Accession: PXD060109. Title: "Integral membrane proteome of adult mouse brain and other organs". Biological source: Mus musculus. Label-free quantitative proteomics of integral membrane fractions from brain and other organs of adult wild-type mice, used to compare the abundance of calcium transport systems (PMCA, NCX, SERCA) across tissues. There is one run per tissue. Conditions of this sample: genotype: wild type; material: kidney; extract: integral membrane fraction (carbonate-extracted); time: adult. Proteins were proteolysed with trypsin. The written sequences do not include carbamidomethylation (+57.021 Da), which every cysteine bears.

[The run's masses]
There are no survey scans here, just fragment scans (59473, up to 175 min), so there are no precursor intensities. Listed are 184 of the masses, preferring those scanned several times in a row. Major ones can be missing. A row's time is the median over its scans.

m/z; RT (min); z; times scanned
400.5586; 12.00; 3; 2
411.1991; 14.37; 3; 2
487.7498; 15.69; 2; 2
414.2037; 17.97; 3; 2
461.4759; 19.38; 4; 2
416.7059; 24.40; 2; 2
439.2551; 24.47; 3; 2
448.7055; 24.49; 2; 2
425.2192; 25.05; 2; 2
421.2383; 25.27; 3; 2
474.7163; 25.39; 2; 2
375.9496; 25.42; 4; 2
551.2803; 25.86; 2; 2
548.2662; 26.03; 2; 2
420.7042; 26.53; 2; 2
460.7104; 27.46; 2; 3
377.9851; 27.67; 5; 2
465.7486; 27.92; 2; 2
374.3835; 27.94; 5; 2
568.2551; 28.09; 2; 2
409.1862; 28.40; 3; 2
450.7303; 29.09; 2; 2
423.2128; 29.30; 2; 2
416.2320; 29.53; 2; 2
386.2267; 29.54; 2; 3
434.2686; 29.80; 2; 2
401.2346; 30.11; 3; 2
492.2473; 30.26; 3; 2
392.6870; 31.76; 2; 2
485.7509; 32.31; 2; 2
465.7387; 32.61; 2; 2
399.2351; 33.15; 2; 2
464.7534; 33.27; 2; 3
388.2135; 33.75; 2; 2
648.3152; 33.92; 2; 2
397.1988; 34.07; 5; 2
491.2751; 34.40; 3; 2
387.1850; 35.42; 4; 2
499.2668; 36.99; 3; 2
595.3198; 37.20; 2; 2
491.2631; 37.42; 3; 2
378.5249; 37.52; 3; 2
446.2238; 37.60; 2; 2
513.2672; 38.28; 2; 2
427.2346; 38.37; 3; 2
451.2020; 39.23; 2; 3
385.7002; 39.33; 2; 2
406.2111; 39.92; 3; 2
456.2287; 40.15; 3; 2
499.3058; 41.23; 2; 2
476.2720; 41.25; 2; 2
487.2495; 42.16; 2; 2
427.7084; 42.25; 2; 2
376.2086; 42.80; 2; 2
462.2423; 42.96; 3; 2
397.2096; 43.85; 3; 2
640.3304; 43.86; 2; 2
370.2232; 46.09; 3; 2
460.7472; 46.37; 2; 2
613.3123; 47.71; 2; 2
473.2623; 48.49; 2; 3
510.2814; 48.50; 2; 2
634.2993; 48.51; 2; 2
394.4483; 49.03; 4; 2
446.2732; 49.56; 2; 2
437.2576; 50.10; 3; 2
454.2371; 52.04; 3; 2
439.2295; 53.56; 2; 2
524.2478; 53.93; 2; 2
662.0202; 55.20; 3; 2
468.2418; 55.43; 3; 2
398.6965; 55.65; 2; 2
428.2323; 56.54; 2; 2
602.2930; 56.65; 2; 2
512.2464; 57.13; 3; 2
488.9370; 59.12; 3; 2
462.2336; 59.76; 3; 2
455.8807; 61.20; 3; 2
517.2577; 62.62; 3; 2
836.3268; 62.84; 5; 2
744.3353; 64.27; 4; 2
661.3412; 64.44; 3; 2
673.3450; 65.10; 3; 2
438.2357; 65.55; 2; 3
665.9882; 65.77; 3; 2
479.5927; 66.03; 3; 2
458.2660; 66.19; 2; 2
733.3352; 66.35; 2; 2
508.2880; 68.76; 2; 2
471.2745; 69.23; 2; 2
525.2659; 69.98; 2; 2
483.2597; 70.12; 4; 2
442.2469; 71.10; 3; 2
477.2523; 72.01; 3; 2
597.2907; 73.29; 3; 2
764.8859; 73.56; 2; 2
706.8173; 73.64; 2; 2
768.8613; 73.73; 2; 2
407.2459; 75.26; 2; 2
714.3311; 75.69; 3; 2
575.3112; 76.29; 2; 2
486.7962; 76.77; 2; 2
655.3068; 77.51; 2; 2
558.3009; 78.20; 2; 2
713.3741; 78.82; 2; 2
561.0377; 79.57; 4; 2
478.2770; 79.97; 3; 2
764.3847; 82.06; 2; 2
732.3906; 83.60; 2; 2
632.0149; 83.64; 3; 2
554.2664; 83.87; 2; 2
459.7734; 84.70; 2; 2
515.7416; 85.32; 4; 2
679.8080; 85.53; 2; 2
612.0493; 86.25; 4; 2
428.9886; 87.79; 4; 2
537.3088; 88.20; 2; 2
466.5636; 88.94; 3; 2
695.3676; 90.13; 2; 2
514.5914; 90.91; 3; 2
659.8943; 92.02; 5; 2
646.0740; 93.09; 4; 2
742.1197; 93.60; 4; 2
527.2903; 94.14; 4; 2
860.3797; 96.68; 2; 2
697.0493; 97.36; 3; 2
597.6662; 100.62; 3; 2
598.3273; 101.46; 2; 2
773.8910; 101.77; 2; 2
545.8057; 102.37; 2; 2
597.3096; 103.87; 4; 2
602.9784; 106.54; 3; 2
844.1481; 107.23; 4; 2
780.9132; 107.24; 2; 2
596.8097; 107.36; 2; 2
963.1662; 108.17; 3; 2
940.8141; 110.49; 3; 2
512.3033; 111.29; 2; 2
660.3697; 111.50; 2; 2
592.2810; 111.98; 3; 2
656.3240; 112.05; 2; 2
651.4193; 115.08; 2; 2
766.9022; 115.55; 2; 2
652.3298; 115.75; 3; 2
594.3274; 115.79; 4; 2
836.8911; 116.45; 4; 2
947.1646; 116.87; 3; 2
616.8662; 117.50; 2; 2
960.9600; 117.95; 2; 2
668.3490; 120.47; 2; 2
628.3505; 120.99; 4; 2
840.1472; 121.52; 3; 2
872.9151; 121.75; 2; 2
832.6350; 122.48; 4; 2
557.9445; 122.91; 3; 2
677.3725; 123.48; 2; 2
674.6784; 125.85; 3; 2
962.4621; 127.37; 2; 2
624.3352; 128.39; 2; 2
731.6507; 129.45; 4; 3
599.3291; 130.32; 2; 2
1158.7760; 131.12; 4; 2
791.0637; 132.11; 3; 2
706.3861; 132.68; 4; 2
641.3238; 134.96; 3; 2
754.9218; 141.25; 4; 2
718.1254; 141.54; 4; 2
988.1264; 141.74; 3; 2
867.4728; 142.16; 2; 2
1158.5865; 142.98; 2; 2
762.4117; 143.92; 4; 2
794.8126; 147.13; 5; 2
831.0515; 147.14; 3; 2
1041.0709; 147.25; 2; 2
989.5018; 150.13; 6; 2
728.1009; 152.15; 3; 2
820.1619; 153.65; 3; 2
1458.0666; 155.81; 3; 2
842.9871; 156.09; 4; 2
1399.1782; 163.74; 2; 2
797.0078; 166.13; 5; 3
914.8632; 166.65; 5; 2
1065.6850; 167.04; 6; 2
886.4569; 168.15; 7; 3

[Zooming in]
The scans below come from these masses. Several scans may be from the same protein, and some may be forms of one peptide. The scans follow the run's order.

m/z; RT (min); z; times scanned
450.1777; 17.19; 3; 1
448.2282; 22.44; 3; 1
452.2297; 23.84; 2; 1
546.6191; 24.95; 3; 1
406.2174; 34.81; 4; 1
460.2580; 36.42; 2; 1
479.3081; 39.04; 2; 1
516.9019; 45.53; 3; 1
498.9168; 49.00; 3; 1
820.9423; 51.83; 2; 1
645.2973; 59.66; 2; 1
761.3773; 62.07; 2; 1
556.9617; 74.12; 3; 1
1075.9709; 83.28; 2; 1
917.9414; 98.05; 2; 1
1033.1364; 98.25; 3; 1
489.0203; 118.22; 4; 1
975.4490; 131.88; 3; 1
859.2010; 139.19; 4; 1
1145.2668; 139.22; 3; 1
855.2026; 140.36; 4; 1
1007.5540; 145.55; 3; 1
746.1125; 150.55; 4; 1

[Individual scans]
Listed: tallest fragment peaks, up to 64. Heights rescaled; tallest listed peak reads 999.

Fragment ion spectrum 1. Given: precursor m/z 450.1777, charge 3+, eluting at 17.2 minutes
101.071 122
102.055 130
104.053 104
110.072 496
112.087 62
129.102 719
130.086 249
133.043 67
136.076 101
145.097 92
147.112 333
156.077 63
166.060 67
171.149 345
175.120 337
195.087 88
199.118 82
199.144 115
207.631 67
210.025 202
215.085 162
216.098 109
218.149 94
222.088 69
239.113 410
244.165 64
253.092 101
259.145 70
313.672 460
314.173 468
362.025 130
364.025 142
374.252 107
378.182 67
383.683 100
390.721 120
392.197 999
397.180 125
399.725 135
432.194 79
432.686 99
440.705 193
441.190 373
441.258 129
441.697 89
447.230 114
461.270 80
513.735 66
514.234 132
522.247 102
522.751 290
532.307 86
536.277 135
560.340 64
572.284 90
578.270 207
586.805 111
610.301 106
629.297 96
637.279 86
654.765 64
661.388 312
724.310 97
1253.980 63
Interpreted peaks: 147.112 (y(1) +K) | 218.149 (y(2) +A) | 378.182 (y(3) +C) | 637.279 (y(5) +MQ) | 129.102 (y(1)-H2O) | 130.086 (y(1)-NH3) | 216.098 (a(2)) | 101.071 (imm. Q) | 102.055 (imm. E) | 104.053 (imm. M) | 110.072 (imm. H) | 133.043 (imm. C(cam))
Best candidate: NEGCNHMQCAK
Match probability: 0.75
Other possibilities: n/a

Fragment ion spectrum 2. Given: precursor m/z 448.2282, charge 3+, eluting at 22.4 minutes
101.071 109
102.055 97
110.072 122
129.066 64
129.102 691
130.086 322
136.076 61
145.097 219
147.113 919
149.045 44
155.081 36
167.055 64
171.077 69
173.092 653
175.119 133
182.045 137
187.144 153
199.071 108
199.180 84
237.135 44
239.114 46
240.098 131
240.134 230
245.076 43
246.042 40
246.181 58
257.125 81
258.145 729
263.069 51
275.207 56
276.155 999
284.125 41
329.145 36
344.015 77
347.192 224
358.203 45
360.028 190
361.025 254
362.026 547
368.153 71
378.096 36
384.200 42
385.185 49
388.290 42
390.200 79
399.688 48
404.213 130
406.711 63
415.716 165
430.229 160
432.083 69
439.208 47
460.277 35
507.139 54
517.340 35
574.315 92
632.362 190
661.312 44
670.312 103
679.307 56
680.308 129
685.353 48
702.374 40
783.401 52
Interpreted peaks: 147.113 (y(1) +K) | 246.181 (y(2) +V) | 460.277 (y(4) +DV) | 574.315 (y(5) +N) | 702.374 (y(6) +Q) | 415.716 (y(7) 2+ +Q) | 257.125 (b(2) +QQ) | 385.185 (b(3) +Q) | 129.102 (y(1)-H2O) | 130.086 (y(1)-NH3) | 685.353 (y(6)-NH3) | 406.711 (y(7)-H2O 2+) | 239.114 (b(2)-H2O) | 240.098 (b(2)-NH3) | 368.153 (b(3)-NH3) | 101.071 (a(1)) | 329.145 (int(NDV))
Best candidate: QQQQQQNDVVK
Match probability: 0.99
Other possibilities: n/a
Probable co-eluting peptide: DM(+15.99)DELKK, 2+, precursor 447.72. Ions: 263.069 (b(2)) | 275.207 (y(2)) | 378.096 (b(3)) | 388.290 (y(3)) | 507.139 (b(4)) | 632.362 (y(5))

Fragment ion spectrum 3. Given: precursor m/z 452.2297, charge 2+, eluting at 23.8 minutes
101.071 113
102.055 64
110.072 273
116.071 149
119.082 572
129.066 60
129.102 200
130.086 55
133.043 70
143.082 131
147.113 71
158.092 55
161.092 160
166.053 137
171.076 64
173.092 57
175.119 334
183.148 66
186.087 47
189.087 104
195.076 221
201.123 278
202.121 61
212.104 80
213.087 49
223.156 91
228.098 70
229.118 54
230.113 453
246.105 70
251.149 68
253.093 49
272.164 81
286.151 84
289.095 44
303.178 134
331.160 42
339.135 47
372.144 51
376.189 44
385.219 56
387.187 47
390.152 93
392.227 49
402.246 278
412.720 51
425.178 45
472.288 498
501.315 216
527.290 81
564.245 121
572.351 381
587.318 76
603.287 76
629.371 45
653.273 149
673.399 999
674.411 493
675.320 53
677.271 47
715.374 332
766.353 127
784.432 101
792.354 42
Interpreted peaks: 175.119 (y(1) +R) | 472.288 (y(4) +PVT) | 587.318 (y(5) +D) | 715.374 (y(7) +GA) | 189.087 (b(2) +ST) | 246.105 (b(3) +G) | 158.092 (y(1)-NH3) | 171.076 (b(2)-H2O) | 228.098 (b(3)-H2O) | 161.092 (a(2))
Best candidate: STGADPVTR
Match probability: 0.99
Other possibilities: n/a
Probable co-eluting peptide: TQTAVVQR, 2+, precursor 451.76. Ions: 230.113 (b(2)) | 303.178 (y(2)) | 331.160 (b(3)) | 402.246 (y(3)) | 501.315 (y(4)) | 572.351 (y(5)) | 673.399 (y(6))

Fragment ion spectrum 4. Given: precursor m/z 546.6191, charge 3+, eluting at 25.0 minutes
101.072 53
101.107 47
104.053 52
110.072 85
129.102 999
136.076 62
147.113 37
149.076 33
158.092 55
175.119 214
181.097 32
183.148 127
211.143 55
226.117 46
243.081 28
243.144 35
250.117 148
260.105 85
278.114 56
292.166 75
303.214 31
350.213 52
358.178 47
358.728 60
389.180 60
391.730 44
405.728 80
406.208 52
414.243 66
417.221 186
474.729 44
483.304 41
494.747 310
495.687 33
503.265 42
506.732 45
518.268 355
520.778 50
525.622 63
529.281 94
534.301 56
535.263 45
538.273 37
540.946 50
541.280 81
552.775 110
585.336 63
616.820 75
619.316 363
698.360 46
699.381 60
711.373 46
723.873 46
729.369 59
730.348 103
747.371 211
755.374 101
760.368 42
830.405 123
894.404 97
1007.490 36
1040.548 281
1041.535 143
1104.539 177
Interpreted peaks: 175.119 (y(1) +R) | 417.221 (y(4) +GNA) | 518.268 (y(5) +T) | 619.316 (y(6) +T) | 747.371 (y(7) +Q) | 894.404 (y(8) +M(+15.99)) | 1007.490 (y(9) +I) | 1104.539 (y(10) +P) | 552.775 (y(10) 2+) | 616.820 (y(11) 2+ +K) | 698.360 (y(12) 2+ +Y) | 755.374 (y(13) 2+ +N) | 243.144 (b(2) +KN) | 406.208 (b(3) +Y) | 534.301 (b(4) +K) | 158.092 (y(1)-NH3) | 729.369 (y(7)-H2O) | 730.348 (y(7)-NH3) | 830.405 (y(8)-CH4SO) | 1040.548 (y(10)-CH4SO) | 520.778 (y(10)-CH4SO 2+) | 226.117 (b(2)-NH3) | 389.180 (b(3)-NH3) | 101.107 (a(1)) | 540.946 (p-NH3 3+) | 183.148 (int(PI-CO)) | 211.143 (int(PI)) | 250.117 (int(NY-CO)) | 278.114 (int(NY)) | 292.166 (int(YK)) | 358.178 (int(PIM(+15.99))) | 101.072 (imm. Q) | 104.053 (imm. M) | 136.076 (imm. Y) | 541.280 (p-NH3 3+ M+1)
Best candidate: KNYKPIM(+15.99)QTTGNAR
Match probability: 0.99
Other possibilities: n/a

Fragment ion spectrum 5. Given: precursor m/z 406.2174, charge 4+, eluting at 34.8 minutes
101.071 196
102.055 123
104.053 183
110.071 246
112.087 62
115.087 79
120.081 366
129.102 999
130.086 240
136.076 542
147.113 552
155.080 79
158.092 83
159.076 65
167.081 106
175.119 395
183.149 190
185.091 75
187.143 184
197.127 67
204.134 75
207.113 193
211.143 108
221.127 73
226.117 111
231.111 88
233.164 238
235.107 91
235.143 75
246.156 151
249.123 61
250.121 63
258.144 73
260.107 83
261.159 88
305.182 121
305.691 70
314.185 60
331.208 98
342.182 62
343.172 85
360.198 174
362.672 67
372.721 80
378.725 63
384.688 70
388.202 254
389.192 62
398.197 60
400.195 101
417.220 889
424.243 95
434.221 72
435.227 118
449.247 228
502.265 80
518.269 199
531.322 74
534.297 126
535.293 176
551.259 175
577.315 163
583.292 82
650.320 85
Relative to scan 4, this peptide measures about 15.99 Da lighter. The peaks in common include scan 4's b(4), y(1), y(4) and y(5).
Interpreted peaks: 175.119 (y(1) +R) | 246.156 (y(2) +A) | 360.198 (y(3) +N) | 417.220 (y(4) +G) | 518.269 (y(5) +T) | 534.297 (b(4)) | 372.721 (b(6) 2+ +PI) | 502.265 (b(8) 2+ +MQ) | 158.092 (y(1)-NH3) | 343.172 (y(3)-NH3) | 400.195 (y(4)-NH3) | 226.117 (b(2)-NH3) | 388.202 (b(3)-H2O) | 342.182 (int(PIM)) | 101.071 (imm. Q) | 104.053 (imm. M) | 112.087 (imm. R-NH3) | 136.076 (imm. Y)
Best candidate: KNYKPIMQTTGNAR
Match probability: 0.99
Other possibilities: n/a

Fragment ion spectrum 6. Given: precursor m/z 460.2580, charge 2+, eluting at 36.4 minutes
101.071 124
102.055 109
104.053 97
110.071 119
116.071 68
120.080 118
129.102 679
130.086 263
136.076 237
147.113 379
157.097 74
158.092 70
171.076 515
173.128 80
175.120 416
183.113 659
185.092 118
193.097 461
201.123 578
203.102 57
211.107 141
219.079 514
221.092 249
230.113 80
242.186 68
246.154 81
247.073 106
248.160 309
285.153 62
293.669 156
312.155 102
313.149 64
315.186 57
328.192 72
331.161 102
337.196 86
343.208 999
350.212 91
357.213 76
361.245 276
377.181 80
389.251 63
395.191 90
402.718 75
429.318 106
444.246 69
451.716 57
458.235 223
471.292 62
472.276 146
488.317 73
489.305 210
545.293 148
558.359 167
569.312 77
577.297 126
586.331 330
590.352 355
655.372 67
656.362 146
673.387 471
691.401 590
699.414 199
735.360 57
Interpreted peaks: 147.113 (y(1) +K) | 248.160 (y(2) +T) | 361.245 (y(3) +L) | 489.305 (y(4) +Q) | 590.352 (y(5) +T) | 691.401 (y(6) +T) | 129.102 (y(1)-H2O) | 130.086 (y(1)-NH3) | 471.292 (y(4)-H2O) | 472.276 (y(4)-NH3) | 673.387 (y(6)-H2O) | 337.196 (y(6)-H2O 2+) | 211.107 (b(2)-H2O) | 312.155 (b(3)-H2O) | 102.055 (a(1)) | 201.123 (a(2)) | 313.149 (int(TTQ-H2O)) | 331.161 (int(TTQ)) | 444.246 (int(TTQL)) | 101.071 (imm. Q)
Best candidate: EVTTQLTK
Match probability: 0.99
Other possibilities: n/a

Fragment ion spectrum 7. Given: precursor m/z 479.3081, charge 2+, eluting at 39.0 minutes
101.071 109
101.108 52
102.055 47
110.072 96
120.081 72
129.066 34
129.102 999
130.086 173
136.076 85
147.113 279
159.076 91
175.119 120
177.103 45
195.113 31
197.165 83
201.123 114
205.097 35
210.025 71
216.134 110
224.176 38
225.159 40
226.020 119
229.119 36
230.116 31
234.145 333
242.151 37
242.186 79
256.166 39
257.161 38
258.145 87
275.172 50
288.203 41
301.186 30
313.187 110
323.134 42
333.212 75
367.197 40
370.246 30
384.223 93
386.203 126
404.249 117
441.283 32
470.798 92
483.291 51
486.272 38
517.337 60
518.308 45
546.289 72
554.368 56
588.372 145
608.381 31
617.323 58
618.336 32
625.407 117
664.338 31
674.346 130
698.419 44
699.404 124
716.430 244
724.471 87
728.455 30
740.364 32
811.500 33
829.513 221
Interpreted peaks: 147.113 (y(1) +K) | 234.145 (y(2) +S) | 333.212 (y(3) +V) | 404.249 (y(4) +A) | 517.337 (y(5) +I) | 588.372 (y(6) +A) | 716.430 (y(7) +Q) | 829.513 (y(8) +L) | 242.186 (b(2) +KL) | 370.246 (b(3) +Q) | 441.283 (b(4) +A) | 554.368 (b(5) +I) | 625.407 (b(6) +A) | 724.471 (b(7) +V) | 811.500 (b(8) +S) | 129.102 (y(1)-H2O) | 130.086 (y(1)-NH3) | 216.134 (y(2)-H2O) | 698.419 (y(7)-H2O) | 699.404 (y(7)-NH3) | 224.176 (b(2)-H2O) | 225.159 (b(2)-NH3) | 608.381 (b(6)-NH3) | 101.108 (a(1)) | 470.798 (p-NH3 2+) | 242.151 (int(LQ)) | 256.166 (int(AIA)) | 258.145 (int(AVS)) | 313.187 (int(LQA)) | 384.223 (int(QAIA)) | 101.071 (imm. Q)
Best candidate: KLQAIAVSK
Match probability: 0.99
Other possibilities: n/a

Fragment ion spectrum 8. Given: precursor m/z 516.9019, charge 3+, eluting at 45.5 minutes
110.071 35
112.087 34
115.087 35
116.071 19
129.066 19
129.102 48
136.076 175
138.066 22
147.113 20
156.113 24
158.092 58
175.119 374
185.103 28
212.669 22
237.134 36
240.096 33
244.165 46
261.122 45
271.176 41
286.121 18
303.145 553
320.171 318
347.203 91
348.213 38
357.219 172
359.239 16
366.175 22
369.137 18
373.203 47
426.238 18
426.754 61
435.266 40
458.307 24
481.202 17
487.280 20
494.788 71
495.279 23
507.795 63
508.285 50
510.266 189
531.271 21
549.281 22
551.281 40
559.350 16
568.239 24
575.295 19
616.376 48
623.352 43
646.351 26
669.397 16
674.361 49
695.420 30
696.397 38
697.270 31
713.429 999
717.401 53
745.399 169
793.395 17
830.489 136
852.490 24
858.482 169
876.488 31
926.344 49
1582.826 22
Interpreted peaks: 175.119 (y(1) +R) | 347.203 (y(3) +AT) | 510.266 (y(4) +Y) | 623.352 (y(5) +L) | 237.134 (b(2) +VH) | 366.175 (b(3) +E) | 481.202 (b(4) +D) | 568.239 (b(5) +S) | 697.270 (b(6) +E) | 926.344 (b(8) +ND) | 158.092 (y(1)-NH3) | 110.071 (imm. H) | 112.087 (imm. R-NH3) | 136.076 (imm. Y)
Best candidate: VHEDSENDLYATR
Match probability: 0.99
Other possibilities: n/a
Probable co-eluting peptide: YRPGTVALR, 2+, precursor 516.80. Ions: 320.171 (b(2)) | 359.239 (y(3)) | 458.307 (y(4)) | 559.350 (y(5)) | 575.295 (b(5)) | 616.376 (y(6)) | 674.361 (b(6)) | 713.429 (y(7)) | 745.399 (b(7)) | 858.482 (b(8))

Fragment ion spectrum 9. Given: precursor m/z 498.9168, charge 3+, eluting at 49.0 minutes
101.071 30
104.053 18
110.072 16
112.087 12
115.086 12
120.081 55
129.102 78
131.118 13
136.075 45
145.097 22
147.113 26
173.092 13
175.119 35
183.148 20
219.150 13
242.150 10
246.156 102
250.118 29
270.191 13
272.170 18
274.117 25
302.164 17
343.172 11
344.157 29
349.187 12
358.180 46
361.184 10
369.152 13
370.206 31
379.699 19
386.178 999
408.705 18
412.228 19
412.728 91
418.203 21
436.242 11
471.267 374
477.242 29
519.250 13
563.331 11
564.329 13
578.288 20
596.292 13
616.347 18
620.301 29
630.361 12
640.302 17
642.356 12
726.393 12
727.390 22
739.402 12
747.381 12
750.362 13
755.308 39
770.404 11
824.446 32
Interpreted peaks: 175.119 (y(1) +R) | 246.156 (y(2) +A) | 361.184 (y(3) +N(+0.98)) | 418.203 (y(4) +G) | 519.250 (y(5) +T) | 620.301 (y(6) +T) | 616.347 (b(5)) | 747.381 (b(6) +M) | 343.172 (y(3)-H2O) | 344.157 (y(3)-NH3) | 250.118 (a(2)) | 101.071 (imm. Q) | 104.053 (imm. M) | 112.087 (imm. R-NH3) | 136.075 (imm. Y)
Best candidate: NYKPIMQTTGN(+0.98)AR
Match probability: 0.90
Other possibilities: n/a

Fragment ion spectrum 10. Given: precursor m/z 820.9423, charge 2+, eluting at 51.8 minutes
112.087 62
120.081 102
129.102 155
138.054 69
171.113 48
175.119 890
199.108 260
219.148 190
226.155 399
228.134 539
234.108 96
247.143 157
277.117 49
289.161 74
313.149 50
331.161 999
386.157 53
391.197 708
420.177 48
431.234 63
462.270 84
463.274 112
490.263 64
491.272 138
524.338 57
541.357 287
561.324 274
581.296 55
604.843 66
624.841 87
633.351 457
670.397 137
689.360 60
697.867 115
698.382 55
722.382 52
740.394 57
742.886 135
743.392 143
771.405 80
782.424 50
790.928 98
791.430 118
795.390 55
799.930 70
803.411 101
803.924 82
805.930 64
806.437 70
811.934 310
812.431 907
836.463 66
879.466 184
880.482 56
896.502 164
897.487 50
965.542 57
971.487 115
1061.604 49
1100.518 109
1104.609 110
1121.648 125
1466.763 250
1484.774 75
Interpreted peaks: 175.119 (y(1) +R) | 541.357 (y(4) +PLR) | 670.397 (y(5) +E) | 896.502 (y(7) +PE) | 1121.648 (y(9) +PK) | 561.324 (y(9) 2+) | 604.843 (y(10) 2+ +S) | 633.351 (y(11) 2+ +G) | 697.867 (y(12) 2+ +E) | 771.405 (y(13) 2+ +F) | 247.143 (b(2) +VF) | 971.487 (b(9)) | 1100.518 (b(10) +E) | 1466.763 (b(13) +PLR) | 524.338 (y(4)-NH3) | 782.424 (y(6)-NH3) | 879.466 (y(7)-NH3) | 1104.609 (y(9)-NH3) | 624.841 (y(11)-NH3 2+) | 689.360 (y(12)-NH3 2+) | 219.148 (a(2)) | 811.934 (p-H2O 2+) | 812.431 (p-NH3 2+) | 226.155 (int(PK)) | 277.117 (int(FE)) | 581.296 (int(PKPEE)) | 722.382 (int(PEEPLR)) | 112.087 (imm. R-NH3) | 120.081 (imm. F)
Best candidate: VFEGSPKPEEPLRR
Match probability: 0.99
Other possibilities: n/a

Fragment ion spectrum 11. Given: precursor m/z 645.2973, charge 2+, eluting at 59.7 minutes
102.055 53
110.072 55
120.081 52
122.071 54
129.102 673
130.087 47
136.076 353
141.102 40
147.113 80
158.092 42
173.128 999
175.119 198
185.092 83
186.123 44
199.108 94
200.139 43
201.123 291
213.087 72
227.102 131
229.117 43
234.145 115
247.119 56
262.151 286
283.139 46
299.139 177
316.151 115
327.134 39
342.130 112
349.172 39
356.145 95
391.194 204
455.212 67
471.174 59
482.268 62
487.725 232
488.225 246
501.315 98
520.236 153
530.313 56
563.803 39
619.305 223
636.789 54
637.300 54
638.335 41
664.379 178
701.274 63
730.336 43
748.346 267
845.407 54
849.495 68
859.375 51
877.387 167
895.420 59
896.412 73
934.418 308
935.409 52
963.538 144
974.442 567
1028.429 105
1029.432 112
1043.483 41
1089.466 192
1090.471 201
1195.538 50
Interpreted peaks: 391.194 (y(3) +SRE) | 520.236 (y(4) +E) | 619.305 (y(5) +V) | 748.346 (y(6) +E) | 877.387 (y(7) +E) | 974.442 (y(8) +P) | 487.725 (y(8) 2+) | 1089.466 (y(9) +D) | 201.123 (b(2) +SI) | 316.151 (b(3) +D) | 730.336 (y(6)-H2O) | 859.375 (y(7)-H2O) | 173.128 (a(2)) | 636.789 (p-NH3 2+) | 342.130 (int(DPE)) | 356.145 (int(PEE)) | 455.212 (int(IDPE)) | 471.174 (int(DPEE)) | 102.055 (imm. E) | 488.225 (y(8) 2+ M+1) | 1090.471 (y(9) M+1)
Best candidate: SIDPEEVESRE
Match probability: 0.99
Other possibilities: n/a

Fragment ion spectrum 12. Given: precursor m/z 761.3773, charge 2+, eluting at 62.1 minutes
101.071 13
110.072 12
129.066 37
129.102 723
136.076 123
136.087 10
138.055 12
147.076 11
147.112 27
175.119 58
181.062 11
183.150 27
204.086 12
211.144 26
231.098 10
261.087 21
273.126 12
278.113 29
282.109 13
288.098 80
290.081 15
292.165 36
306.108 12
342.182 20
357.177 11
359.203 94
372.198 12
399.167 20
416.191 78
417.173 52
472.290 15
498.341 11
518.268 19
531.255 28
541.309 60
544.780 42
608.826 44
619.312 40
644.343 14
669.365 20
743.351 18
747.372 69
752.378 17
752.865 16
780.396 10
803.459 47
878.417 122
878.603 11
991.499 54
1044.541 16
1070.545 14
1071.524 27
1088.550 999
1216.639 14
Against scan 4, this peptide measures about 116.10 Da lighter. Shared peaks include scan 4's y(1), y(5), y(6) and y(7).
Interpreted peaks: 175.119 (y(1) +R) | 518.268 (y(5)) | 619.312 (y(6) +T) | 747.372 (y(7) +Q) | 878.417 (y(8) +M) | 991.499 (y(9) +I) | 1088.550 (y(10) +P) | 544.780 (y(10) 2+) | 1216.639 (y(11) +K) | 608.826 (y(11) 2+) | 306.108 (b(2) +(+27.99)-NY) | 531.255 (b(4) +KP) | 644.343 (b(5) +I) | 1070.545 (y(10)-H2O) | 1071.524 (y(10)-NH3) | 288.098 (b(2)-H2O) | 416.191 (b(3)-H2O) | 417.173 (b(3)-NH3) | 278.113 (a(2)) | 752.378 (p-H2O 2+) | 752.865 (p-NH3 2+) | 183.150 (int(PI-CO)) | 211.144 (int(PI)) | 292.165 (int(YK)) | 342.182 (int(PIM)) | 101.071 (imm. Q) | 136.076 (imm. Y)
Best candidate: (+27.99)-NYKPIMQTTGNAR
Match probability: 0.80
Other possibilities: n/a

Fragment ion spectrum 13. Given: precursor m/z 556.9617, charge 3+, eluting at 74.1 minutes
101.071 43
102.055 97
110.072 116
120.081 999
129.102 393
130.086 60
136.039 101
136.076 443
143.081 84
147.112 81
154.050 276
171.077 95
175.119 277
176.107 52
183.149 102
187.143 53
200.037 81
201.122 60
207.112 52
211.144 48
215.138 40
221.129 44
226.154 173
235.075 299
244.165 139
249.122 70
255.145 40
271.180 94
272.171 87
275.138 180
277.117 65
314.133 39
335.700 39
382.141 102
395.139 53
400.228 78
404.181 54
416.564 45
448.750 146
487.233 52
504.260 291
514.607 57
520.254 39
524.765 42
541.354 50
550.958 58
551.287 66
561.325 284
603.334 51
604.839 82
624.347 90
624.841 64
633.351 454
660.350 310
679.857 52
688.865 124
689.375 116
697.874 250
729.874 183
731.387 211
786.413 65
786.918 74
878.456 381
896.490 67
Compared with scan 10, this peptide measures about 27.99 Da heavier. Recurring here: that scan's y(1), y(4), y(7), y(9) 2+, y(10) 2+, y(11) 2+ and y(12) 2+. Moved by the same mass: that scan's b(2) to 275.138.
Interpreted peaks: 175.119 (y(1) +R) | 541.354 (y(4) +PLR) | 271.180 (y(4) 2+) | 335.700 (y(5) 2+ +E) | 400.228 (y(6) 2+ +E) | 896.490 (y(7) +P) | 448.750 (y(7) 2+) | 561.325 (y(9) 2+ +PK) | 604.839 (y(10) 2+ +S) | 633.351 (y(11) 2+ +G) | 697.874 (y(12) 2+ +E) | 514.607 (y(13) 3+ +F) | 275.138 (b(2) +(+27.99)-VF) | 404.181 (b(3) +E) | 624.347 (y(11)-H2O 2+) | 624.841 (y(11)-NH3 2+) | 688.865 (y(12)-H2O 2+) | 550.958 (p-H2O 3+) | 551.287 (p-NH3 3+) | 102.055 (imm. E) | 120.081 (imm. F)
Best candidate: (+27.99)-VFEGSPKPEEPLRR
Match probability: 0.80
Other possibilities: n/a

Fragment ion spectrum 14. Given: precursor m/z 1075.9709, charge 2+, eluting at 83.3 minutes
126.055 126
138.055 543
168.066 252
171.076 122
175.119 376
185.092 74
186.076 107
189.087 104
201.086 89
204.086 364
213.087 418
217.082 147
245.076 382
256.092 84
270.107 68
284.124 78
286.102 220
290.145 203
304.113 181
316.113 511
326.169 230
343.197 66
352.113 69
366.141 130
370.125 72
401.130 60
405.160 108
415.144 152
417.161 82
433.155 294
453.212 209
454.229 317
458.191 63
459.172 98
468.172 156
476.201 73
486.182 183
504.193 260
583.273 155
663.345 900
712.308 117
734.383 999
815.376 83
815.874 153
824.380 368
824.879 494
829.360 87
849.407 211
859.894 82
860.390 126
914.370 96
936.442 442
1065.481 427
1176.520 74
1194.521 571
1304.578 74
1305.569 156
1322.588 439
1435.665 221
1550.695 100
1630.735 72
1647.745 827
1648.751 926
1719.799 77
Interpreted peaks: 175.119 (y(1) +R) | 290.145 (y(2) +D) | 453.212 (y(3) +Y) | 663.345 (y(5) +PL) | 734.383 (y(6) +A) | 849.407 (y(7) +D) | 936.442 (y(8) +S) | 1065.481 (y(9) +E) | 1194.521 (y(10) +E) | 1322.588 (y(11) +Q) | 1435.665 (y(12) +L) | 1550.695 (y(13) +D) | 1647.745 (y(14) +P) | 824.380 (y(14) 2+) | 859.894 (y(15) 2+ +A) | 189.087 (b(2) +ST) | 304.113 (b(3) +D) | 433.155 (b(4) +E) | 504.193 (b(5) +A) | 829.360 (b(8) +PDL) | 1176.520 (y(10)-H2O) | 1304.578 (y(11)-H2O) | 815.376 (y(14)-H2O 2+) | 171.076 (b(2)-H2O) | 286.102 (b(3)-H2O) | 415.144 (b(4)-H2O) | 486.182 (b(5)-H2O) | 405.160 (a(4)) | 476.201 (a(5)) | 185.092 (int(PD-CO)) | 201.086 (int(EA)) | 213.087 (int(PD)) | 217.082 (int(TD)) | 245.076 (int(DE)) | 284.124 (int(APD)) | 316.113 (int(DEA)) | 326.169 (int(PDL)) | 417.161 (int(TDEA)) | 454.229 (int(PDLQ)) | 583.273 (int(PDLQE)) | 815.874 (y(14)-H2O 2+ M+1) | 824.879 (y(14) 2+ M+1) | 860.390 (y(15) 2+ M+1) | 1648.751 (y(14) M+1)
Best candidate: STDEAPDLQEESDAPLYDR
Match probability: 0.99
Other possibilities: n/a

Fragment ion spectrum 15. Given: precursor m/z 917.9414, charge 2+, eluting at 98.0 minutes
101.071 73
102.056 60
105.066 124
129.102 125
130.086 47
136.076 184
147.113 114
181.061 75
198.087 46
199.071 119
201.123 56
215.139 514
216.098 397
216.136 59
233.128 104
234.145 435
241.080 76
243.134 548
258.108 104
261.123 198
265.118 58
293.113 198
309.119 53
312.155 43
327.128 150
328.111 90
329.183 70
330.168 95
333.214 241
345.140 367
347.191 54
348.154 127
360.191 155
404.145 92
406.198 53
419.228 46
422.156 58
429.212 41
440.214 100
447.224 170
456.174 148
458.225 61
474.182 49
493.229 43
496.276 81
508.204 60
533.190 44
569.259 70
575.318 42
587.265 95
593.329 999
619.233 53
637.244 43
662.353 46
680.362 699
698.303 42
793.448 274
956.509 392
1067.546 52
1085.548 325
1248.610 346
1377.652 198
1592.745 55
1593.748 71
Interpreted peaks: 147.113 (y(1) +K) | 234.145 (y(2) +S) | 333.214 (y(3) +V) | 496.276 (y(4) +Y) | 593.329 (y(5) +P) | 680.362 (y(6) +S) | 793.448 (y(7) +L) | 956.509 (y(8) +Y) | 1085.548 (y(9) +E) | 1248.610 (y(10) +Y) | 1377.652 (y(11) +E) | 1592.745 (y(13) +SQ) | 243.134 (b(2) +LE) | 330.168 (b(3) +S) | 458.225 (b(4) +Q) | 587.265 (b(5) +E) | 129.102 (y(1)-H2O) | 130.086 (y(1)-NH3) | 216.136 (y(2)-H2O) | 575.318 (y(5)-H2O) | 662.353 (y(6)-H2O) | 1067.546 (y(9)-H2O) | 312.155 (b(3)-H2O) | 440.214 (b(4)-H2O) | 569.259 (b(5)-H2O) | 215.139 (a(2)) | 198.087 (int(SQ-H2O)) | 201.123 (int(LS)) | 216.098 (int(SQ)) | 233.128 (int(PY-CO)) | 258.108 (int(QE)) | 261.123 (int(PY)) | 265.118 (int(EY-CO)) | 293.113 (int(EY)) | 327.128 (int(ESQ-H2O)) | 345.140 (int(ESQ)) | 348.154 (int(SPY)) | 360.191 (int(PYV)) | 404.145 (int(EYE-H2O)) | 406.198 (int(EYL)) | 422.156 (int(EYE)) | 447.224 (int(SPYV)) | 456.174 (int(YEY)) | 474.182 (int(ESQE)) | 493.229 (int(EYLS)) | 508.204 (int(SQEY)) | 101.071 (imm. Q) | 102.056 (imm. E) | 136.076 (imm. Y) | 1593.748 (y(13) M+1)
Best candidate: LESQEYEYLSPYVSK
Match probability: 0.99
Other possibilities: n/a

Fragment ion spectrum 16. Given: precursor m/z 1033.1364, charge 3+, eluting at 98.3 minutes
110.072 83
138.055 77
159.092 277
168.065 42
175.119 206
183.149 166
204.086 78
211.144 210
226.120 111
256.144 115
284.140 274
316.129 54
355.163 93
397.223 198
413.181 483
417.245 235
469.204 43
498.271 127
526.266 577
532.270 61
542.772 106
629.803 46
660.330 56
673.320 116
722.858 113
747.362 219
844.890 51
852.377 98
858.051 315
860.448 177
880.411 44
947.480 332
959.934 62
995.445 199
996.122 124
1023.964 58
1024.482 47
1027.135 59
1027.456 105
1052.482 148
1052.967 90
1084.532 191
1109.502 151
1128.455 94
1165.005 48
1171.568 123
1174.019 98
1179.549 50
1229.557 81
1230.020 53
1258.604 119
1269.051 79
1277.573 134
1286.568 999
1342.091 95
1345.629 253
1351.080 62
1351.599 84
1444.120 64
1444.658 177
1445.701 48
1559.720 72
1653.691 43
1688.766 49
Interpreted peaks: 175.119 (y(1) +R) | 417.245 (y(3) +LE) | 532.270 (y(4) +D) | 660.330 (y(5) +Q) | 747.362 (y(6) +S) | 860.448 (y(7) +L) | 947.480 (y(8) +S) | 1084.532 (y(9) +H) | 542.772 (y(9) 2+) | 1171.568 (y(10) +S) | 1258.604 (y(11) +S) | 629.803 (y(11) 2+) | 1345.629 (y(12) +S) | 673.320 (y(12) 2+) | 722.858 (y(13) 2+ +V) | 1559.720 (y(14) +D) | 1688.766 (y(15) +E) | 844.890 (y(15) 2+) | 959.934 (y(17) 2+ +TE) | 995.445 (y(18) 2+ +A) | 1023.964 (y(19) 2+ +G) | 1052.482 (y(20) 2+ +G) | 1109.502 (y(21) 2+ +N) | 1174.019 (y(22) 2+ +E) | 1286.568 (y(24) 2+ +PQ) | 1351.080 (y(25) 2+ +E) | 1444.120 (y(26) 2+ +W) | 211.144 (b(2) +LP) | 397.223 (b(3) +W) | 526.266 (b(4) +E) | 880.411 (b(7) +PQE) | 1179.549 (b(11)) | 1653.691 (b(15)) | 1165.005 (y(22)-H2O 2+) | 1277.573 (y(24)-H2O 2+) | 1342.091 (y(25)-H2O 2+) | 183.149 (a(2)) | 498.271 (a(4)) | 1027.135 (p-H2O 3+) | 1027.456 (p-NH3 3+) | 226.120 (int(PQ)) | 256.144 (int(PW-CO)) | 284.140 (int(PW)) | 316.129 (int(WE)) | 355.163 (int(EPQ)) | 413.181 (int(PWE)) | 469.204 (int(PQEN)) | 110.072 (imm. H) | 159.092 (imm. W)
Best candidate: LPWEPQENGGATEEDVSSSHSLSQDLER
Match probability: 0.99
Other possibilities: n/a

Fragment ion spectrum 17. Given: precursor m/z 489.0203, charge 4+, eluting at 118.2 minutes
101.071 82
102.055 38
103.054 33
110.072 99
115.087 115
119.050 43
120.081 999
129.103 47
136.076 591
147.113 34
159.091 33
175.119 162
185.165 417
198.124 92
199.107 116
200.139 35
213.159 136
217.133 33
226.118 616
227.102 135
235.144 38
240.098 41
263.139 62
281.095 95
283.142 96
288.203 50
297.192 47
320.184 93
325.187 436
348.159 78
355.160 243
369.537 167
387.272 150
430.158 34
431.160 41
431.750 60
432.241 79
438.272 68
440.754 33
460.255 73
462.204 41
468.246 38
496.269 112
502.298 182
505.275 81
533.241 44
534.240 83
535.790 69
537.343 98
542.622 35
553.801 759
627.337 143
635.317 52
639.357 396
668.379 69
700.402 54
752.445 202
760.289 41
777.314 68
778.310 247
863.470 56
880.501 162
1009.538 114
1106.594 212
Interpreted peaks: 175.119 (y(1) +R) | 288.203 (y(2) +I) | 387.272 (y(3) +V) | 502.298 (y(4) +D) | 639.357 (y(5) +H) | 320.184 (y(5) 2+) | 752.445 (y(6) +I) | 880.501 (y(7) +Q) | 440.754 (y(7) 2+) | 1009.538 (y(8) +E) | 505.275 (y(8) 2+) | 1106.594 (y(9) +P) | 553.801 (y(9) 2+) | 369.537 (y(9) 3+) | 627.337 (y(10) 2+ +F) | 213.159 (b(2) +LV) | 438.272 (b(4) +PQ) | 537.343 (b(5) +V) | 700.402 (b(6) +Y) | 863.470 (y(7)-NH3) | 431.750 (y(7)-H2O 2+) | 432.241 (y(7)-NH3 2+) | 496.269 (y(8)-H2O 2+) | 185.165 (a(2)) | 198.124 (int(PQ-CO)) | 199.107 (int(PE-CO)) | 226.118 (int(PQ)) | 227.102 (int(PE)) | 235.144 (int(VY-CO)) | 263.139 (int(VY)) | 325.187 (int(VPQ)) | 355.160 (int(PEQ)) | 468.246 (int(PEQI)) | 635.317 (int(PQVYF)) | 101.071 (imm. Q) | 102.055 (imm. E) | 110.072 (imm. H) | 120.081 (imm. F) | 136.076 (imm. Y)
Best candidate: LVPQVYFPEQIHDVIR
Match probability: 0.99
Other possibilities: n/a

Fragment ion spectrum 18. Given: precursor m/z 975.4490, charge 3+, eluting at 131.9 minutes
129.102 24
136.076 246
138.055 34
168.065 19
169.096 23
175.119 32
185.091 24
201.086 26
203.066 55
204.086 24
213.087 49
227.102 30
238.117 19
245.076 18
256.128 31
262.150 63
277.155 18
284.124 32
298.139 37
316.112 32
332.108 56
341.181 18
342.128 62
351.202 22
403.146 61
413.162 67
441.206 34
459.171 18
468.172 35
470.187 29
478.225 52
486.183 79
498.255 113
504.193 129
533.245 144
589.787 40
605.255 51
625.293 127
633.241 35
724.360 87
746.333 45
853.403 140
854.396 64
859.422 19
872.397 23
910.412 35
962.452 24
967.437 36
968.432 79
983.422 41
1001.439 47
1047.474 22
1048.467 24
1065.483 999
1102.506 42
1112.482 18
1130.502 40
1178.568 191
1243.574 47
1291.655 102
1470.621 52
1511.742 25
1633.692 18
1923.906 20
Interpreted peaks: 175.119 (y(1) +R) | 262.150 (y(2) +S) | 478.225 (y(4) +SE) | 625.293 (y(5) +F) | 724.360 (y(6) +V) | 853.403 (y(7) +E) | 968.432 (y(8) +D) | 1065.483 (y(9) +P) | 533.245 (y(9) 2+) | 1178.568 (y(10) +L) | 589.787 (y(10) 2+) | 1291.655 (y(11) +L) | 1511.742 (y(13) +GY) | 1923.906 (y(17)) | 962.452 (y(17) 2+) | 203.066 (b(2) +SD) | 332.108 (b(3) +E) | 403.146 (b(4) +A) | 504.193 (b(5) +T) | 872.397 (b(9)) | 1001.439 (b(10) +E) | 1470.621 (b(15)) | 1633.692 (b(16) +Y) | 1047.474 (y(9)-H2O) | 1048.467 (y(9)-NH3) | 486.183 (b(5)-H2O) | 854.396 (b(9)-H2O) | 983.422 (b(10)-H2O) | 169.096 (int(PA)) | 185.091 (int(PD-CO)) | 201.086 (int(EA)) | 213.087 (int(PD)) | 227.102 (int(EP)) | 238.117 (int(PAS-H2O)) | 245.076 (int(DE)) | 256.128 (int(PAS)) | 277.155 (int(YL)) | 298.139 (int(PEA)) | 316.112 (int(DEA)) | 341.181 (int(ATPA)) | 342.128 (int(PDE)) | 470.187 (int(PEADG)) | 498.255 (int(PASLE)) | 136.076 (imm. Y)
Best candidate: SDEATPASLEPEADGYLLPDEVFSESR
Match probability: 0.99
Other possibilities: n/a

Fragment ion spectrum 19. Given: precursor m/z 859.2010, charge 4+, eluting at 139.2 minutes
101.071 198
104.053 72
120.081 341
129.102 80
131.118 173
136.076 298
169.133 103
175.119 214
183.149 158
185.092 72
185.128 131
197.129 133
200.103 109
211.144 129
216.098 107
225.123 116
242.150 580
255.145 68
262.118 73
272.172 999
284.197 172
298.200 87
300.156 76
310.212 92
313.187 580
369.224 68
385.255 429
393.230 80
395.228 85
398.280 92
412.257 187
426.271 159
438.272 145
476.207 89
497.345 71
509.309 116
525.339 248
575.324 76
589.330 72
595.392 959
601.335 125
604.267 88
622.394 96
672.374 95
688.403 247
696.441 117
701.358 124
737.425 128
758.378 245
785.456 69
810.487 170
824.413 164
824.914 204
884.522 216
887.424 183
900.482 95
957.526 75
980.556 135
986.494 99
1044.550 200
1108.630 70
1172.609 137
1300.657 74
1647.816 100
Interpreted peaks: 175.119 (y(1) +R) | 272.172 (y(2) +P) | 385.255 (y(3) +L) | 595.392 (y(5) +PI) | 298.200 (y(5) 2+) | 696.441 (y(6) +T) | 810.487 (y(7) +N) | 957.526 (y(8) +M(+15.99)) | 1044.550 (y(9) +S) | 1172.609 (y(10) +Q) | 1300.657 (y(11) +Q) | 1647.816 (y(14) +PSY) | 824.413 (y(14) 2+) | 242.150 (b(2) +LQ) | 313.187 (b(3) +A) | 426.271 (b(4) +L) | 525.339 (b(5) +V) | 688.403 (b(6) +Y) | 785.456 (b(7) +P) | 884.522 (b(8) +V) | 255.145 (y(2)-NH3) | 980.556 (y(9)-CH4SO) | 225.123 (b(2)-NH3) | 1108.630 (b(10)-NH3) | 497.345 (a(5)) | 169.133 (int(PV-CO)) | 183.149 (int(PI-CO)) | 185.092 (int(PS)) | 185.128 (int(AL)) | 197.129 (int(PV)) | 200.103 (int(QA)) | 211.144 (int(PI)) | 216.098 (int(NT)) | 262.118 (int(FN)) | 284.197 (int(ALV)) | 300.156 (int(ALD)) | 310.212 (int(PVL)) | 412.257 (int(QALV)) | 438.272 (int(PVLQ)) | 509.309 (int(PVLQA)) | 622.394 (int(PVLQAL)) | 101.071 (imm. Q) | 104.053 (imm. M) | 120.081 (imm. F) | 136.076 (imm. Y) | 824.914 (y(14) 2+ M+1)
Best candidate: LQALVYPVLQALDFNTPSYQQSM(+15.99)NTPILPR
Match probability: 0.99
Other possibilities: n/a

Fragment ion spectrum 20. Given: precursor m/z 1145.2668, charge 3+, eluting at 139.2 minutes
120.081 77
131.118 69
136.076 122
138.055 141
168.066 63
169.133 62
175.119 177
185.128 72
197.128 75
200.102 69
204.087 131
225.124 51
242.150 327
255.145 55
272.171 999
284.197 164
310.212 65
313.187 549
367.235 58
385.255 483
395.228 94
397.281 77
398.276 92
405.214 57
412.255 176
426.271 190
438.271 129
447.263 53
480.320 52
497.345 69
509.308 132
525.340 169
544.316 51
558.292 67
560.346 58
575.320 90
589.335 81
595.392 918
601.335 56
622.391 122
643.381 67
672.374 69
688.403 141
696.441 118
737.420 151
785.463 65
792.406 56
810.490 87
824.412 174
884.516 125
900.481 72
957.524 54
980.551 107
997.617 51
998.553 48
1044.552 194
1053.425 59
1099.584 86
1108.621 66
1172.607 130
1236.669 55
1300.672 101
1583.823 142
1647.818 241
The same neutral mass as scan 19, in a different charge state and at about the same time. Recurring here: scan 19's y(6), y(7), y(8), y(9), y(10), y(11), y(14) and y(14) 2+.
Interpreted peaks: 175.119 (y(1) +R) | 272.171 (y(2) +P) | 385.255 (y(3) +L) | 595.392 (y(5) +PI) | 696.441 (y(6) +T) | 810.490 (y(7) +N) | 957.524 (y(8) +M(+15.99)) | 1044.552 (y(9) +S) | 1172.607 (y(10) +Q) | 1300.672 (y(11) +Q) | 1647.818 (y(14) +PSY) | 824.412 (y(14) 2+) | 242.150 (b(2) +LQ) | 313.187 (b(3) +A) | 426.271 (b(4) +L) | 525.340 (b(5) +V) | 688.403 (b(6) +Y) | 785.463 (b(7) +P) | 884.516 (b(8) +V) | 997.617 (b(9) +L) | 255.145 (y(2)-NH3) | 980.551 (y(9)-CH4SO) | 1236.669 (y(11)-CH4SO) | 1583.823 (y(14)-CH4SO) | 225.124 (b(2)-NH3) | 398.276 (a(4)) | 497.345 (a(5)) | 169.133 (int(PV-CO)) | 185.128 (int(AL)) | 197.128 (int(PV)) | 200.102 (int(QA)) | 284.197 (int(ALV)) | 310.212 (int(PVL)) | 412.255 (int(QALV)) | 438.271 (int(PVLQ)) | 447.263 (int(ALVY)) | 509.308 (int(PVLQA)) | 622.391 (int(PVLQAL)) | 120.081 (imm. F) | 136.076 (imm. Y)
Best candidate: LQALVYPVLQALDFNTPSYQQSM(+15.99)NTPILPR
Match probability: 0.99
Other possibilities: n/a

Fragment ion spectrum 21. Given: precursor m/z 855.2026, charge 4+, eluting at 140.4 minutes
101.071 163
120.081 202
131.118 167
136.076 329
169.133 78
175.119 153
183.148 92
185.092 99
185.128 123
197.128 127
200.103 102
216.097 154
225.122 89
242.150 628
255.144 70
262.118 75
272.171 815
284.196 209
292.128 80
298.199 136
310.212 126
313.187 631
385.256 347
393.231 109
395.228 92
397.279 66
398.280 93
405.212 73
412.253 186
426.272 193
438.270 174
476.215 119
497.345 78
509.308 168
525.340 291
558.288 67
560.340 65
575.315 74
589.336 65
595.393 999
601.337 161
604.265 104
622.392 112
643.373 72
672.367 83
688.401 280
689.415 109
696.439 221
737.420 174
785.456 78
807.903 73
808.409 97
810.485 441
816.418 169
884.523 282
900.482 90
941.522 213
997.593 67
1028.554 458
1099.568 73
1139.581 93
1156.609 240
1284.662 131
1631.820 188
Relative to scan 19, the neutral mass is about 15.99 Da lighter. Shared peaks include that scan's b(8), y(1), y(2), y(3), y(5), y(5) 2+, y(6) and y(7). Moved by the same mass: that scan's y(8) to 941.522, y(9) to 1028.554, y(10) to 1156.609, y(11) to 1284.662, y(14) to 1631.820.
Interpreted peaks: 175.119 (y(1) +R) | 272.171 (y(2) +P) | 385.256 (y(3) +L) | 595.393 (y(5) +PI) | 298.199 (y(5) 2+) | 696.439 (y(6) +T) | 810.485 (y(7) +N) | 941.522 (y(8) +M) | 1028.554 (y(9) +S) | 1156.609 (y(10) +Q) | 1284.662 (y(11) +Q) | 1631.820 (y(14) +PSY) | 816.418 (y(14) 2+) | 242.150 (b(2) +LQ) | 313.187 (b(3) +A) | 426.272 (b(4) +L) | 525.340 (b(5) +V) | 688.401 (b(6) +Y) | 785.456 (b(7) +P) | 884.523 (b(8) +V) | 255.144 (y(2)-NH3) | 1139.581 (y(10)-NH3) | 807.903 (y(14)-NH3 2+) | 225.122 (b(2)-NH3) | 497.345 (a(5)) | 169.133 (int(PV-CO)) | 185.092 (int(PS)) | 185.128 (int(AL)) | 197.128 (int(PV)) | 200.103 (int(QA)) | 216.097 (int(NT)) | 262.118 (int(FN)) | 284.196 (int(ALV)) | 292.128 (int(YQ)) | 310.212 (int(PVL)) | 412.253 (int(QALV)) | 438.270 (int(PVLQ)) | 476.215 (int(PSYQ)) | 509.308 (int(PVLQA)) | 622.392 (int(PVLQAL)) | 101.071 (imm. Q) | 120.081 (imm. F) | 136.076 (imm. Y) | 808.409 (y(14)-NH3 2+ M+1)
Best candidate: LQALVYPVLQALDFNTPSYQQSMNTPILPR
Match probability: 0.99
Other possibilities: n/a

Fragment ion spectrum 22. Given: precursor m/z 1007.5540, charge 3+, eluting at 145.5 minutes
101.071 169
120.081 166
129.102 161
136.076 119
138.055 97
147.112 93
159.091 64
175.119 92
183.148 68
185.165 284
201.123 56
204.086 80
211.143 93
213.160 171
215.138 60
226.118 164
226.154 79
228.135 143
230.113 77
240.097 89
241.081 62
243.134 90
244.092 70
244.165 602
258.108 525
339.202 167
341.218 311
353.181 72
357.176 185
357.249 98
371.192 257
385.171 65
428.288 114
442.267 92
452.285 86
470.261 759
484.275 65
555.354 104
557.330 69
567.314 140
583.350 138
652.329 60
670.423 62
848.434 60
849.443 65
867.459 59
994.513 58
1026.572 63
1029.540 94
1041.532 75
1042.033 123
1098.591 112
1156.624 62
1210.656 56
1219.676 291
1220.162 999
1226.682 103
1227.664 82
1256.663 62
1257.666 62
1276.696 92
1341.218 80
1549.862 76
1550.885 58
Interpreted peaks: 147.112 (y(1) +K) | 244.165 (y(2) +P) | 357.249 (y(3) +L) | 428.288 (y(4) +A) | 557.330 (y(5) +E) | 670.423 (y(6) +L) | 1026.572 (y(9) +QEV) | 1226.682 (y(11) +AE) | 1549.862 (y(14) +PLI) | 1219.676 (y(23) 2+) | 213.160 (b(2) +IV) | 341.218 (b(3) +Q) | 470.261 (b(4) +E) | 583.350 (b(5) +I) | 129.102 (y(1)-H2O) | 226.154 (y(2)-H2O) | 1042.033 (y(20)-NH3 2+) | 1098.591 (y(21)-NH3 2+) | 1210.656 (y(23)-H2O 2+) | 185.165 (a(2)) | 442.267 (a(4)) | 230.113 (int(AAS)) | 339.202 (int(IPQ)) | 353.181 (int(QEI-H2O)) | 357.176 (int(VQE)) | 371.192 (int(QEI)) | 452.285 (int(IPQL)) | 101.071 (imm. Q)
Best candidate: IVQEIPQLLDAAASPLIAEQEVLEALPK with a sodium ion in place of a proton (+21.982 Da); the site is not settled
Match probability: 0.40
Other possibilities: n/a

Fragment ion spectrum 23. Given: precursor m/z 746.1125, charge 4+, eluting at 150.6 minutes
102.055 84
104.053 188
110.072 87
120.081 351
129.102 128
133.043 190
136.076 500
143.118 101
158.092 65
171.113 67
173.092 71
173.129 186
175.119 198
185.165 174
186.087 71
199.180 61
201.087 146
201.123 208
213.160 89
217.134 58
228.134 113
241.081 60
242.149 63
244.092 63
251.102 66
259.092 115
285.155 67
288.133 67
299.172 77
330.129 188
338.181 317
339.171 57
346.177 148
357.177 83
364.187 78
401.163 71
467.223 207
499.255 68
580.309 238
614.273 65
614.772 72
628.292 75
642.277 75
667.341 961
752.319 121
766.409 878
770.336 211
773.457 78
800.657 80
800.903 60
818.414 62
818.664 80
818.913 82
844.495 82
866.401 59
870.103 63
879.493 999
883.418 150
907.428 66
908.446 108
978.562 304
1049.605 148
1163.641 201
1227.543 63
Interpreted peaks: 175.119 (y(1) +R) | 338.181 (y(2) +Y) | 467.223 (y(3) +E) | 580.309 (y(4) +I) | 667.341 (y(5) +S) | 766.409 (y(6) +V) | 879.493 (y(7) +I) | 978.562 (y(8) +V) | 1049.605 (y(9) +A) | 1163.641 (y(10) +N) | 201.123 (b(2) +IS) | 364.187 (b(3) +Y) | 642.277 (b(5) +YD) | 770.336 (b(6) +Q) | 883.418 (b(7) +L) | 158.092 (y(1)-NH3) | 346.177 (b(3)-H2O) | 752.319 (b(6)-H2O) | 866.401 (b(7)-NH3) | 1227.543 (b(10)-H2O) | 173.129 (a(2)) | 143.118 (int(AV-CO)) | 171.113 (int(AV)) | 173.092 (int(AE-CO)) | 185.165 (int(VI-CO)) | 186.087 (int(NA)) | 201.087 (int(AE)) | 213.160 (int(VI)) | 228.134 (int(LN)) | 241.081 (int(EE-H2O)) | 242.149 (int(QL)) | 244.092 (int(DQ)) | 251.102 (int(SY)) | 259.092 (int(EE)) | 285.155 (int(NAV)) | 299.172 (int(LNA)) | 330.129 (int(AEE)) | 357.177 (int(DQL)) | 102.055 (imm. E) | 104.053 (imm. M) | 133.043 (imm. C(cam)) | 136.076 (imm. Y)
Best candidate: ISYYDQLCTTMAEELNAVIVSIEYR
Match probability: 0.99
Other possibilities: n/a

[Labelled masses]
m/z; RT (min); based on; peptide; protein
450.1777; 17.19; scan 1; NEGCNHMQCAK (uncertain); Ankib1, if the peptide is right
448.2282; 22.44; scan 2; QQQQQQNDVVK; Rab35
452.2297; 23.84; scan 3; STGADPVTR; a variant or close relative of MLV-related proviral Env polyprotein (P10404)
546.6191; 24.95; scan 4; KNYKPIM(+15.99)QTTGNAR; Nceh1
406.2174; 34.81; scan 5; KNYKPIMQTTGNAR; Nceh1
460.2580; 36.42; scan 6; EVTTQLTK; Ttyh2
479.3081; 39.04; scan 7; KLQAIAVSK; Cwh43
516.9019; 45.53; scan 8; VHEDSENDLYATR; Clic5
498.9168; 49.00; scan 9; NYKPIMQTTGN(+0.98)AR; Nceh1
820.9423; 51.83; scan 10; VFEGSPKPEEPLRR; Nceh1
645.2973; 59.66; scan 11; SIDPEEVESRE; MLV-related proviral Env polyprotein (P10404) (or a close relative)
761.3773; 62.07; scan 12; (+27.99)-NYKPIMQTTGNAR (uncertain); Nceh1, if the peptide is right
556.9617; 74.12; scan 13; (+27.99)-VFEGSPKPEEPLRR (uncertain); Nceh1, if the peptide is right
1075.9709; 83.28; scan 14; STDEAPDLQEESDAPLYDR; Clic5
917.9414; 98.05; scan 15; LESQEYEYLSPYVSK; Clic5
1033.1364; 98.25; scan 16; LPWEPQENGGATEEDVSSSHSLSQDLER; Clic5
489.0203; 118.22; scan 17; LVPQVYFPEQIHDVIR; Nceh1
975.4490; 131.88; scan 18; SDEATPASLEPEADGYLLPDEVFSESR; Clic5
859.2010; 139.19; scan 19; LQALVYPVLQALDFNTPSYQQSM(+15.99)NTPILPR; Nceh1
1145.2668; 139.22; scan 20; LQALVYPVLQALDFNTPSYQQSM(+15.99)NTPILPR; Nceh1
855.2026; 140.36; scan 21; LQALVYPVLQALDFNTPSYQQSMNTPILPR; Nceh1
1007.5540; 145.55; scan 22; IVQEIPQLLDAAASPLIAEQEVLEALPK, carrying a sodium ion in place of a proton (+21.982 Da) at an undetermined site (only a guess); Nceh1, if the peptide is right
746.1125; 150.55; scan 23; ISYYDQLCTTMAEELNAVIVSIEYR; Nceh1

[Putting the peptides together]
- Scans 3 and 11: 2 peptides of MLV-related proviral Env polyprotein (P10404) or of its close relatives.
- Scans 4, 5, 9, 10, 17, 19, 20, 21 and 23: 6 peptides of Neutral cholesterol ester hydrolase 1 (Nceh1, Q8BLF1). These scans cover residues 94-107, 124-164, 216-245 and 298-311 of its 408 residues. Scans 12, 13 and 22 may belong here too.
- Scans 8, 14, 15, 16 and 18: 5 peptides of Chloride intracellular channel protein (Clic5, A0A668KLB7). These scans cover residues 16-89 and 165-192 of its 485 residues.